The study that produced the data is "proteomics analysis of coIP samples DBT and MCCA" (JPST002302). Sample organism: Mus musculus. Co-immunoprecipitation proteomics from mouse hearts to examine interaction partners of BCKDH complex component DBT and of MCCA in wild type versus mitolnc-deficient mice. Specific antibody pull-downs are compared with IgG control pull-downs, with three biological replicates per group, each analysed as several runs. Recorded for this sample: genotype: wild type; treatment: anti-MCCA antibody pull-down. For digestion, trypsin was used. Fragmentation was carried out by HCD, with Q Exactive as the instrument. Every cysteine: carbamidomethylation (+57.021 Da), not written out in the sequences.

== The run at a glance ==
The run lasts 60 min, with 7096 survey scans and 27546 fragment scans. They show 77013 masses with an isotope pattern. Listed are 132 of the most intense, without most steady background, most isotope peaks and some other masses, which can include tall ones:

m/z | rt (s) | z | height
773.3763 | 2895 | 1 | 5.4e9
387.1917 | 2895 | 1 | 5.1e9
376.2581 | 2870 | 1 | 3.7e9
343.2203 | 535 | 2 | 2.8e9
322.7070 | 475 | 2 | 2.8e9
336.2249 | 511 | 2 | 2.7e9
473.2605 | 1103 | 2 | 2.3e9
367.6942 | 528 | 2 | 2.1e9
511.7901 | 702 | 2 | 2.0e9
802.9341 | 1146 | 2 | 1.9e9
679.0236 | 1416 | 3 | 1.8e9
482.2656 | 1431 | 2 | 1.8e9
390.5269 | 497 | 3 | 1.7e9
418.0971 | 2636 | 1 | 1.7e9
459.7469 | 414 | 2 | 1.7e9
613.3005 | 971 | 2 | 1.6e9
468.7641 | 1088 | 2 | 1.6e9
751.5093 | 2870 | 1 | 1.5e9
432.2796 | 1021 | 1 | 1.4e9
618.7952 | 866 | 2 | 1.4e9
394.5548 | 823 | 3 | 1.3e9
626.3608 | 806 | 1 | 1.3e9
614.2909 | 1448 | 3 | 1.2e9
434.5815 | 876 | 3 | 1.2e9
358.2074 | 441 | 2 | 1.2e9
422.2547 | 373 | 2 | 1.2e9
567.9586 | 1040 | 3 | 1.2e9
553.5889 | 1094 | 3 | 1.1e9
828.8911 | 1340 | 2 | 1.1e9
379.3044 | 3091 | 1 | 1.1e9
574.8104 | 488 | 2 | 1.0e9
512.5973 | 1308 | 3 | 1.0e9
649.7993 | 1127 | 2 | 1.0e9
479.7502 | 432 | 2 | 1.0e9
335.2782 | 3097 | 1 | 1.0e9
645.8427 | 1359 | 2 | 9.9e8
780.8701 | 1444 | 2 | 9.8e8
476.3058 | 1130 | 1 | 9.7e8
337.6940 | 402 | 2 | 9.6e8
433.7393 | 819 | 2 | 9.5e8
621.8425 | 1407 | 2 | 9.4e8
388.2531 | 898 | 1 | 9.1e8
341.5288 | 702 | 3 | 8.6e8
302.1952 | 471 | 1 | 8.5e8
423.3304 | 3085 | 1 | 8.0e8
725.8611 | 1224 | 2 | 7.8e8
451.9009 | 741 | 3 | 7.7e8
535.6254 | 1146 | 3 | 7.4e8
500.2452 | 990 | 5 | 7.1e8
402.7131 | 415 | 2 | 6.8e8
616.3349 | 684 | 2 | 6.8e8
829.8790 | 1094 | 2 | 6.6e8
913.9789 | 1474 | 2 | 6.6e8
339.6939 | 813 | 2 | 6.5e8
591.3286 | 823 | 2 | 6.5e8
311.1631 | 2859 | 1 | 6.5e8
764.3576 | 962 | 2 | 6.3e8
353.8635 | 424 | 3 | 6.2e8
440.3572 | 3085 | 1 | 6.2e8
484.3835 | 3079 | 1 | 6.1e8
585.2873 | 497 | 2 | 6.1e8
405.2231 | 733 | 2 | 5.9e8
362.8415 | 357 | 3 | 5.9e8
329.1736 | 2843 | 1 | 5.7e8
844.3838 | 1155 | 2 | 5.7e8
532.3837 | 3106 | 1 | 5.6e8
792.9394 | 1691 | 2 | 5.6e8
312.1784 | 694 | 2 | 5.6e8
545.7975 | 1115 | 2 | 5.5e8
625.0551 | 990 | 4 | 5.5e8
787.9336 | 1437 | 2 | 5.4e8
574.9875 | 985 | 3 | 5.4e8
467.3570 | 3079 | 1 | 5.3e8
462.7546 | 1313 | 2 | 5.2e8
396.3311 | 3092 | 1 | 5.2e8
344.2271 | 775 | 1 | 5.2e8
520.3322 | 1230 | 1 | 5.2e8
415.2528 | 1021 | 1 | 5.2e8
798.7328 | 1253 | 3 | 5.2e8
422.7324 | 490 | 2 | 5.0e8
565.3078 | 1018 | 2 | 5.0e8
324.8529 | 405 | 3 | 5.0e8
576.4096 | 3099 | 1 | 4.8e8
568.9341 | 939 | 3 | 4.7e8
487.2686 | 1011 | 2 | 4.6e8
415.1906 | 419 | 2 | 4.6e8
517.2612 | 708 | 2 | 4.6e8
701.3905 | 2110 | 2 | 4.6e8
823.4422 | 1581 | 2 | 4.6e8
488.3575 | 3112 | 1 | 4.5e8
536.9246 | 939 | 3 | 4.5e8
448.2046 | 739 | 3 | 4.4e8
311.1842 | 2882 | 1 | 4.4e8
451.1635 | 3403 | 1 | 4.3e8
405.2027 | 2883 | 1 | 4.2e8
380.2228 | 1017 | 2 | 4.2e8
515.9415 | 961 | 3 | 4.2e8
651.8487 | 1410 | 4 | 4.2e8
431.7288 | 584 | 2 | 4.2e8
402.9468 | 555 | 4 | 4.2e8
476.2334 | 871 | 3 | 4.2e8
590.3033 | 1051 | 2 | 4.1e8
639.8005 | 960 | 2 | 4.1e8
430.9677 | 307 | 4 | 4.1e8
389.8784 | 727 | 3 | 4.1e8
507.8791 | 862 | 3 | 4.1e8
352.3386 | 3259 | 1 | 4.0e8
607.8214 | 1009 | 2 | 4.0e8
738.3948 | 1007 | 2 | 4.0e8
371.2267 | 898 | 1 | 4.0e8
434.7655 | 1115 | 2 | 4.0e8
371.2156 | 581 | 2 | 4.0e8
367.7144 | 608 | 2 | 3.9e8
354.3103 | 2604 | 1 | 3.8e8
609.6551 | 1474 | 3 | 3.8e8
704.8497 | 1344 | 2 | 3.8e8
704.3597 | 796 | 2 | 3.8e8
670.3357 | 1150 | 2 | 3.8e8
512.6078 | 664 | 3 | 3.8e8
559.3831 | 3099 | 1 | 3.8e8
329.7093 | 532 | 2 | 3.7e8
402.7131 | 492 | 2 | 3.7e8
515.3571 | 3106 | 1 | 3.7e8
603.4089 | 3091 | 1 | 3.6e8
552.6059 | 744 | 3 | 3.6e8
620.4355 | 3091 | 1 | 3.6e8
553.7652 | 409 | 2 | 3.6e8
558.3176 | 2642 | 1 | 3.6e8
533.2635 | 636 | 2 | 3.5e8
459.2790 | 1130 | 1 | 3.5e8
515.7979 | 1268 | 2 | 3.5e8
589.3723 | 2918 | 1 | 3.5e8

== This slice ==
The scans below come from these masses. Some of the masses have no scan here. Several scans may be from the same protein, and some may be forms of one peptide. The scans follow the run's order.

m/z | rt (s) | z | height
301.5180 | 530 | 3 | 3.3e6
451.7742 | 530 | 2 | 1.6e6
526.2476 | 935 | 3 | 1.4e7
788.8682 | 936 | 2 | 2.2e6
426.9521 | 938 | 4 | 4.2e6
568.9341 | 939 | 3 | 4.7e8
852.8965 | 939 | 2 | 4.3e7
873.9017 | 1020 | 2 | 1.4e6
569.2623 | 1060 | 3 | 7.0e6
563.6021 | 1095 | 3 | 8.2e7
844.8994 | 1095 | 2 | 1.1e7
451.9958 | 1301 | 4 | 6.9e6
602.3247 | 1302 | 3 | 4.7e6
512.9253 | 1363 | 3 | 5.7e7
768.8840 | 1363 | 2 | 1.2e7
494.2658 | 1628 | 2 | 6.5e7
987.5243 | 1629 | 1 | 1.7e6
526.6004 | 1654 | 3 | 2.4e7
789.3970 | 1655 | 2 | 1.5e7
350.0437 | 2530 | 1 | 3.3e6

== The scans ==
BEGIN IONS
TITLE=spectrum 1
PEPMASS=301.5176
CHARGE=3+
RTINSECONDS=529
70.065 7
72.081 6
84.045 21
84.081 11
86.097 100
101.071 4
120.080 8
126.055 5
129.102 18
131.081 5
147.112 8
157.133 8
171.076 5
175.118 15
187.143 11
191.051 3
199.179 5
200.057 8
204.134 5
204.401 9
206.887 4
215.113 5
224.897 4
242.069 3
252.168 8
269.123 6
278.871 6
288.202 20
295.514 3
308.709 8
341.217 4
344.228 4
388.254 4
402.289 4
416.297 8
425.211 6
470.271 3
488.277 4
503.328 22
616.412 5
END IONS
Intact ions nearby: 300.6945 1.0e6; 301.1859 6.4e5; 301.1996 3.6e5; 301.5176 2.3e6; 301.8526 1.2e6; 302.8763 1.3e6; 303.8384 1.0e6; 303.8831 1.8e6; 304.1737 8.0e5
Peptide: QSALSKLR 99%
Interpreted peaks: [(175.118, "y1"), (288.202, "y2"), (416.297, "y3"), (503.328, "y4"), (252.168, "y4++"), (616.412, "y5"), (308.709, "y5++"), (344.228, "y6++"), (269.123, "b3-H2O"), (101.071, "a1"), (295.514, "parent-H2O+++"), (84.045, "imm Q-NH3"), (84.081, "imm K-NH3"), (86.097, "imm L/I")]

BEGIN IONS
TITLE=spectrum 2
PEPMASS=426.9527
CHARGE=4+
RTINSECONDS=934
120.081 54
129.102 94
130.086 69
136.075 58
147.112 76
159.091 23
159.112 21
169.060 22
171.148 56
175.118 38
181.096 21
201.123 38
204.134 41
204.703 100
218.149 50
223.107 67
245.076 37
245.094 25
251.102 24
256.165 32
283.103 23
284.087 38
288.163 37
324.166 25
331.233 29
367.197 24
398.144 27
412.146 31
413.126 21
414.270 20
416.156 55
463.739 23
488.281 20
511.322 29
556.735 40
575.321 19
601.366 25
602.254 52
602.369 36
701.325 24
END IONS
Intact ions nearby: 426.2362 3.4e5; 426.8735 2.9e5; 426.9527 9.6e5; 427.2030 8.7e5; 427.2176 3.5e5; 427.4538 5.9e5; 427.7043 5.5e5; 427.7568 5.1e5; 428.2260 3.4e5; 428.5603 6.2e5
Peptide: QGDEVSVHYDPM[+15.9949]IAK 90%
Interpreted peaks: [(147.112, "y1"), (218.149, "y2"), (331.233, "y3"), (575.321, "y5"), (288.163, "y5++"), (129.102, "y1-H2O"), (130.086, "y1-NH3"), (201.123, "y2-NH3"), (414.270, "y4-CH4SO"), (511.322, "y5-CH4SO"), (256.165, "y5-CH4SO++"), (169.060, "b2-NH3"), (283.103, "b3-H2O"), (284.087, "b3-NH3"), (412.146, "b4-H2O"), (413.126, "b4-NH3"), (556.735, "b10-H2O++"), (324.166, "SVH internal"), (416.156, "HYD internal"), (136.075, "imm Y")]

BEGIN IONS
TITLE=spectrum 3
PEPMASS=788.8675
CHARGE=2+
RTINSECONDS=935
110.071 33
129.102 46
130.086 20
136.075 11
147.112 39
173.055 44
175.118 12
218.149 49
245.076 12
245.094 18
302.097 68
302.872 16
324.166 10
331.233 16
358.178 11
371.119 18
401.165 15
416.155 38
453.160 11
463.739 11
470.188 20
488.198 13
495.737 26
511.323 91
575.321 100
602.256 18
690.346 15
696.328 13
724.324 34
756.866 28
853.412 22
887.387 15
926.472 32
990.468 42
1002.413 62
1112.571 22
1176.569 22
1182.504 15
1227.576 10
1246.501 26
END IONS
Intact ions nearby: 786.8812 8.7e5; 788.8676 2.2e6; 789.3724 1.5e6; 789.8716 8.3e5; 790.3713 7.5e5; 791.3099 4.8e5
Relative to scan 2, the neutral mass is about 128.06 Da lighter. Recurring here: scan 2's y1, y2, y3 and y5.
Peptide: GDEVSVHYDPM[+15.9949]IAK 90%; or GDEVSVHYDP[+15.9949]MIAK 5%
Interpreted peaks, assuming the first: [(147.112, "y1"), (218.149, "y2"), (331.233, "y3"), (575.321, "y5"), (690.346, "y6"), (853.412, "y7"), (990.468, "y8"), (495.737, "y8++"), (1176.569, "y10"), (173.055, "b2"), (302.097, "b3"), (401.165, "b4"), (488.198, "b5"), (724.324, "b7"), (887.387, "b8"), (1002.413, "b9"), (1246.501, "b11"), (129.102, "y1-H2O"), (130.086, "y1-NH3"), (511.323, "y5-CH4SO"), (926.472, "y8-CH4SO"), (463.739, "y8-CH4SO++"), (1112.571, "y10-CH4SO"), (470.188, "b5-H2O"), (1182.504, "b11-CH4SO"), (696.328, "a7"), (756.866, "parent-CH4SO++"), (245.076, "DE internal"), (245.094, "PM[+15.9949] internal"), (324.166, "SVH internal"), (358.178, "PM[+15.9949]I internal"), (416.155, "HYD internal"), (110.071, "imm H"), (136.075, "imm Y")]

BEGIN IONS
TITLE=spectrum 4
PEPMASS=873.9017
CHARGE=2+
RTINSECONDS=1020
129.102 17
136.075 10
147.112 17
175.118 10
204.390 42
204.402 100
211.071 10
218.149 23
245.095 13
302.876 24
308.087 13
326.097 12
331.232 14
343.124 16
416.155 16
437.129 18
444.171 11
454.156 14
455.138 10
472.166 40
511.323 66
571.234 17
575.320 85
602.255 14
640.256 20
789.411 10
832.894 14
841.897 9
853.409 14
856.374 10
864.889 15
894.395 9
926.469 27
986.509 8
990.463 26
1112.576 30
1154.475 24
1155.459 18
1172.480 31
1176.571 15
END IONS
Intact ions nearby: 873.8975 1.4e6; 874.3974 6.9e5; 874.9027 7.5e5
Against scan 2, this peptide measures about 42.01 Da heavier. The peaks in common include that scan's y1, y2, y3 and y5.
Peptide: [+42.0106]-QGDEVSVHYDPM[+15.9949]IAK 70%; or something else 30%
Interpreted peaks: [(147.112, "y1"), (218.149, "y2"), (331.232, "y3"), (575.320, "y5"), (853.409, "y7"), (990.463, "y8"), (1176.571, "y10"), (343.124, "b3"), (472.166, "b4"), (571.234, "b5"), (894.395, "b8"), (1172.480, "b10"), (129.102, "y1-H2O"), (511.323, "y5-CH4SO"), (789.411, "y7-CH4SO"), (926.469, "y8-CH4SO"), (1112.576, "y10-CH4SO"), (211.071, "b2-NH3"), (326.097, "b3-NH3"), (454.156, "b4-H2O"), (455.138, "b4-NH3"), (640.256, "b6-H2O"), (1154.475, "b10-H2O"), (1155.459, "b10-NH3"), (444.171, "a4"), (841.897, "parent-CH4SO++"), (864.889, "parent-H2O++"), (245.095, "PM[+15.9949] internal"), (416.155, "HYD internal"), (136.075, "imm Y")]

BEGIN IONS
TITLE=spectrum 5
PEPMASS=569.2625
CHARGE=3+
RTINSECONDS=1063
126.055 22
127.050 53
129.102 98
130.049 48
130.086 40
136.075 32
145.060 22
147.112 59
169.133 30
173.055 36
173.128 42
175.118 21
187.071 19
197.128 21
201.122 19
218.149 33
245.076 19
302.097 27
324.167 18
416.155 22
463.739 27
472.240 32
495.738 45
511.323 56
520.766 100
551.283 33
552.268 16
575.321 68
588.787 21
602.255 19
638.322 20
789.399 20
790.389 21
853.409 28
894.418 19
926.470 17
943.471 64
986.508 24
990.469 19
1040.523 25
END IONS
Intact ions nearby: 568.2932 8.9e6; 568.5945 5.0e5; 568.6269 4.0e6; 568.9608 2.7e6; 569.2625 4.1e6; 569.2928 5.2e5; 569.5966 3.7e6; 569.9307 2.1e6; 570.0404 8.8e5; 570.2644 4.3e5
Relative to scan 2, the neutral mass is about 0.98 Da heavier. Recurring here: scan 2's y1, y2 and y5.
Peptide: Q[+0.9840]GDEVSVHYDPM[+15.9949]IAK 95%
Interpreted peaks: [(147.112, "y1"), (218.149, "y2"), (575.321, "y5"), (853.409, "y7"), (990.469, "y8"), (495.738, "y8++"), (588.787, "y10++"), (638.322, "y11++"), (187.071, "b2"), (302.097, "b3"), (129.102, "y1-H2O"), (130.086, "y1-NH3"), (201.122, "y2-NH3"), (511.323, "y5-CH4SO"), (926.470, "y8-CH4SO"), (463.739, "y8-CH4SO++"), (324.167, "SVH internal"), (416.155, "HYD internal"), (136.075, "imm Y")]

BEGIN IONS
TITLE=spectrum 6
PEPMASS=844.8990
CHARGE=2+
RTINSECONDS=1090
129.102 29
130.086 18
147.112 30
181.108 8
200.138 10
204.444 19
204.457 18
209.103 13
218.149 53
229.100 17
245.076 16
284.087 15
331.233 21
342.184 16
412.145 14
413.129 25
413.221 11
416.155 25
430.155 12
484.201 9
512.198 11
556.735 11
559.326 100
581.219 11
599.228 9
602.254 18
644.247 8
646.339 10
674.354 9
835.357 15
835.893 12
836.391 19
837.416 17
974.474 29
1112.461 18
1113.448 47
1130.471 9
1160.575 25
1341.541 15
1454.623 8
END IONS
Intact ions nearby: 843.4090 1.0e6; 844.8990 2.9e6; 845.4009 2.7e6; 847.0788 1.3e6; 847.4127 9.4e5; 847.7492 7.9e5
Relative to scan 2, the neutral mass is about 16.00 Da lighter. Recurring here: that scan's y1, y2 and y3. Moved by the same mass: that scan's y5 to 559.326.
Peptide: QGDEVSVHYDPMIAK 99%
Interpreted peaks: [(147.112, "y1"), (218.149, "y2"), (331.233, "y3"), (559.326, "y5"), (674.354, "y6"), (837.416, "y7"), (974.474, "y8"), (1160.575, "y10"), (430.155, "b4"), (1130.471, "b10"), (129.102, "y1-H2O"), (130.086, "y1-NH3"), (200.138, "y2-H2O"), (284.087, "b3-NH3"), (412.145, "b4-H2O"), (413.129, "b4-NH3"), (512.198, "b5-NH3"), (599.228, "b6-NH3"), (835.357, "b8-NH3"), (1112.461, "b10-H2O"), (1113.448, "b10-NH3"), (556.735, "b10-H2O++"), (1341.541, "b12-NH3"), (1454.623, "b13-NH3"), (835.893, "parent-H2O++"), (836.391, "parent-NH3++"), (229.100, "PM internal"), (245.076, "DE internal"), (342.184, "PMI internal"), (413.221, "PMIA internal"), (416.155, "HYD internal")]

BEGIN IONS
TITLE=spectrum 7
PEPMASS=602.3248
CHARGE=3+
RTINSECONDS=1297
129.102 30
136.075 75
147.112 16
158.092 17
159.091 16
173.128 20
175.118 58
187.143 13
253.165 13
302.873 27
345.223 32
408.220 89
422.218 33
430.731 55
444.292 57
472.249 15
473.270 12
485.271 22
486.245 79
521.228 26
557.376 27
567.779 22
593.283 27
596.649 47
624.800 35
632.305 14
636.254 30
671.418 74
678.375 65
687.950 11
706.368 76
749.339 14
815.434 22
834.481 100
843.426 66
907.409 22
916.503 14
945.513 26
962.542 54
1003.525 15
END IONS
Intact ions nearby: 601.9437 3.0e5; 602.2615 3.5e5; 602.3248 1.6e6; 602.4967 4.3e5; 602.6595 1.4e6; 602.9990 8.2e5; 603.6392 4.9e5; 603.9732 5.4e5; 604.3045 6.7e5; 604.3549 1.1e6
Peptide: LRYCLHQYNIVGLR 99%
Interpreted peaks: [(175.118, "y1"), (345.223, "y3"), (444.292, "y4"), (557.376, "y5"), (671.418, "y6"), (834.481, "y7"), (962.542, "y8"), (593.283, "b4"), (706.368, "b5"), (843.426, "b6"), (422.218, "b6++"), (486.245, "b7++"), (567.779, "b8++"), (624.800, "b9++"), (158.092, "y1-NH3"), (945.513, "y8-NH3"), (253.165, "b2-NH3"), (678.375, "a5"), (815.434, "a6"), (596.649, "parent-NH3+++"), (136.075, "imm Y")]
Likely co-fragmented peptide: KGADIM[+15.9949]YTGTLDCWR, 3+, precursor 601.61. Ions: b5 485.271, y3 521.228, b6 632.305, y4 636.254, y5 749.339, y7 907.409

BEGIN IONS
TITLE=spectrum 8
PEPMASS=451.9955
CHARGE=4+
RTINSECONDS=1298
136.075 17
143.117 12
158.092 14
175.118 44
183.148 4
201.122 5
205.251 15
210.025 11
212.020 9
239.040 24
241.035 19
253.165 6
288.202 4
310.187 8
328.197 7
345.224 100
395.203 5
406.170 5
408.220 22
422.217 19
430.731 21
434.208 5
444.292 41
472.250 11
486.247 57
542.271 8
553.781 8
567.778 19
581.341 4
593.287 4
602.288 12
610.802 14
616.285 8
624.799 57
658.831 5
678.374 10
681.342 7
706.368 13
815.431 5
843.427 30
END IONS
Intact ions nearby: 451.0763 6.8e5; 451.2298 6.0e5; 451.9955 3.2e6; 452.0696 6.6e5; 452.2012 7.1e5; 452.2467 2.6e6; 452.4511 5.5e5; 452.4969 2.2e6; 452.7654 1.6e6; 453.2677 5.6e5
Same neutral mass as scan 7, at another charge and at about the same time. The peaks in common include that scan's b6, b6++, b7++, b8++, b9++, y1, y3 and y4.
Peptide: LRYCLHQYNIVGLR 99%
Interpreted peaks: [(175.118, "y1"), (288.202, "y2"), (345.224, "y3"), (444.292, "y4"), (593.287, "b4"), (706.368, "b5"), (843.427, "b6"), (422.217, "b6++"), (486.247, "b7++"), (567.778, "b8++"), (624.799, "b9++"), (681.342, "b10++"), (158.092, "y1-NH3"), (328.197, "y3-NH3"), (253.165, "b2-NH3"), (616.285, "b9-NH3++"), (678.374, "a5"), (815.431, "a6"), (406.170, "QYN internal"), (542.271, "LHQY internal"), (136.075, "imm Y")]

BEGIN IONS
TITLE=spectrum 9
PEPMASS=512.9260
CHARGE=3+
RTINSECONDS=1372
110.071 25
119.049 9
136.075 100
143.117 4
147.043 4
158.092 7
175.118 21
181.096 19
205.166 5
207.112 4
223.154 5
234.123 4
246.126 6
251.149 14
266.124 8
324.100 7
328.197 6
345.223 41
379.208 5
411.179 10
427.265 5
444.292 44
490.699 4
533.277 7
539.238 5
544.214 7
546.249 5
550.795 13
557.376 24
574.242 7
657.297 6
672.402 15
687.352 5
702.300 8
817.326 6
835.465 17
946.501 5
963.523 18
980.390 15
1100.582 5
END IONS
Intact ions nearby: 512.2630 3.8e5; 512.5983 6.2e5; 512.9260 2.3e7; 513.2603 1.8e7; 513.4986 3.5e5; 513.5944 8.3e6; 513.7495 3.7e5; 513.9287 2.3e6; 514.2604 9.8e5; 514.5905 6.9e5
Relative to scan 7, this peptide measures about 268.20 Da lighter. Shared peaks include scan 7's y1, y3, y4 and y5. Moved by the same mass, divided by the ion's charge: scan 7's b9++ to 490.699 (b7++ here).
Peptide: YCLHQYN[+0.9840]IVGLR 99%
Interpreted peaks: [(175.118, "y1"), (345.223, "y3"), (444.292, "y4"), (557.376, "y5"), (672.402, "y6"), (835.465, "y7"), (963.523, "y8"), (1100.582, "y9"), (550.795, "y9++"), (687.352, "y11++"), (324.100, "b2"), (574.242, "b4"), (702.300, "b5"), (980.390, "b7"), (490.699, "b7++"), (158.092, "y1-NH3"), (328.197, "y3-NH3"), (427.265, "y4-NH3"), (946.501, "y8-NH3"), (546.249, "a4"), (223.154, "LH-CO internal"), (251.149, "LH internal"), (266.124, "HQ internal"), (379.208, "LHQ internal"), (411.179, "CLH internal"), (539.238, "CLHQ internal"), (544.214, "HQYN[+0.9840] internal"), (110.071, "imm H"), (136.075, "imm Y")]

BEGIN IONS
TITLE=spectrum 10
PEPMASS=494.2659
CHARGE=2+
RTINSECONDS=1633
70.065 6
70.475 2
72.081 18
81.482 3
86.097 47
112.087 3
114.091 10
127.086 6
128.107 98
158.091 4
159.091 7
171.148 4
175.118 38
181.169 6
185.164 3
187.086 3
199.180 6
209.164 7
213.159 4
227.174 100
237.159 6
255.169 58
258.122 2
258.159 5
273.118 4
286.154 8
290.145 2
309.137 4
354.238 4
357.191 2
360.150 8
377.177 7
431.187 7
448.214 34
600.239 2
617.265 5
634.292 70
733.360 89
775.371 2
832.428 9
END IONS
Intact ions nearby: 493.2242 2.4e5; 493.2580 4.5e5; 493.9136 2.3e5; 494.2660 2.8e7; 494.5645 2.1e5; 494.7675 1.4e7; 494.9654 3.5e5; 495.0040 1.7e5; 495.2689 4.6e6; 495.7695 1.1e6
Peptide: [+42.0106]-LVVWASDR 85%; or something else 15%
Interpreted peaks: [(175.118, "y1"), (290.145, "y2"), (377.177, "y3"), (448.214, "y4"), (634.292, "y5"), (733.360, "y6"), (832.428, "y7"), (255.169, "b2"), (354.238, "b3"), (158.091, "y1-NH3"), (273.118, "y2-NH3"), (360.150, "y3-NH3"), (431.187, "y4-NH3"), (617.265, "y5-NH3"), (309.137, "y5-NH3++"), (237.159, "b2-H2O"), (128.107, "a1"), (227.174, "a2"), (258.122, "WA internal"), (258.159, "VW-CO internal"), (286.154, "VW internal"), (357.191, "VWA internal"), (72.081, "imm V"), (86.097, "imm L/I"), (112.087, "imm R-NH3"), (159.091, "imm W")]

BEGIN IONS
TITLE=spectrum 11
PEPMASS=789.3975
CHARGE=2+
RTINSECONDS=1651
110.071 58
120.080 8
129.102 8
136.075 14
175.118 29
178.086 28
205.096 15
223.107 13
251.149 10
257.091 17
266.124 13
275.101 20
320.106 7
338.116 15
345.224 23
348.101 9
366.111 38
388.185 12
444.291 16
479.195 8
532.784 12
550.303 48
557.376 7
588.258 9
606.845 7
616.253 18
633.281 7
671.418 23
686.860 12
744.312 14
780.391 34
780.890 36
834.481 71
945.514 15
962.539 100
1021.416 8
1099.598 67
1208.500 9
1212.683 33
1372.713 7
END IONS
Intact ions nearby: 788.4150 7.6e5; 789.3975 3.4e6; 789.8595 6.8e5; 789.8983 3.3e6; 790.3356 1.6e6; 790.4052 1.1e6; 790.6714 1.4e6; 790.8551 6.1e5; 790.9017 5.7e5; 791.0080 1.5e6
Compared with scan 9, the neutral mass is about 41.02 Da heavier. The peaks in common include scan 9's y1, y3, y4 and y5. Moved by the same mass: scan 9's b7 to 1021.416.
Peptide: [+42.0106]-YCLHQYNIVGLR 85%; or something else 15%
Interpreted peaks: [(175.118, "y1"), (345.224, "y3"), (444.291, "y4"), (557.376, "y5"), (671.418, "y6"), (834.481, "y7"), (962.539, "y8"), (1099.598, "y9"), (550.303, "y9++"), (1212.683, "y10"), (606.845, "y10++"), (1372.713, "y11"), (686.860, "y11++"), (366.111, "b2"), (479.195, "b3"), (616.253, "b4"), (744.312, "b5"), (1021.416, "b7"), (945.514, "y8-NH3"), (348.101, "b2-H2O"), (178.086, "a1"), (338.116, "a2"), (588.258, "a4"), (780.391, "parent-H2O++"), (780.890, "parent-NH3++"), (251.149, "LH internal"), (266.124, "HQ internal"), (110.071, "imm H"), (136.075, "imm Y")]

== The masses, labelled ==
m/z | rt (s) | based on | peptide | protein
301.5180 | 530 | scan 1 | QSALSKLR | Mccc1
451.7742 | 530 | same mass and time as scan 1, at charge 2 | QSALSKLR | Mccc1
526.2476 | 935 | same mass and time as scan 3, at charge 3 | GDEVSVHYDPM[+15.9949]IAK (site uncertain) | Mccc1
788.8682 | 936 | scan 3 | GDEVSVHYDPM[+15.9949]IAK (site uncertain) | Mccc1
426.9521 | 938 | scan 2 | QGDEVSVHYDPM[+15.9949]IAK | Mccc1
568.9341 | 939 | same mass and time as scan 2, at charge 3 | QGDEVSVHYDPM[+15.9949]IAK | Mccc1
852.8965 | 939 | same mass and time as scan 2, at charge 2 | QGDEVSVHYDPM[+15.9949]IAK | Mccc1
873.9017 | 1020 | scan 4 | [+42.0106]-QGDEVSVHYDPM[+15.9949]IAK (uncertain) | Mccc1, if the peptide is right
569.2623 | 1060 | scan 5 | Q[+0.9840]GDEVSVHYDPM[+15.9949]IAK | Mccc1
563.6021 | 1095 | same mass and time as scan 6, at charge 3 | QGDEVSVHYDPMIAK | Mccc1
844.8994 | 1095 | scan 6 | QGDEVSVHYDPMIAK | Mccc1
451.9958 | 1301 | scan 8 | LRYCLHQYNIVGLR | Mccc1
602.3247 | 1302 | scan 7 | LRYCLHQYNIVGLR | Mccc1
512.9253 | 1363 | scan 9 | YCLHQYN[+0.9840]IVGLR | Mccc1
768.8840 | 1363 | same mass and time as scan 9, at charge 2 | YCLHQYN[+0.9840]IVGLR | Mccc1
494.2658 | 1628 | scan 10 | [+42.0106]-LVVWASDR | Mccc1
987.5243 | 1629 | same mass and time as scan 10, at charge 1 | [+42.0106]-LVVWASDR | Mccc1
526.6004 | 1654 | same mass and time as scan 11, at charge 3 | [+42.0106]-YCLHQYNIVGLR | Mccc1
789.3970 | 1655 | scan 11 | [+42.0106]-YCLHQYNIVGLR | Mccc1
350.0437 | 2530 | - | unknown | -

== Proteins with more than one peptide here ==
- Scans 1, 2, 3, 5, 6, 7, 8, 9, 10 and 11: 6 peptides of Methylcrotonoyl-CoA carboxylase subunit alpha, mitochondrial (Mccc1, Q99MR8). These scans cover residues 418-460 of its 717 residues. Scan 4 may belong here too.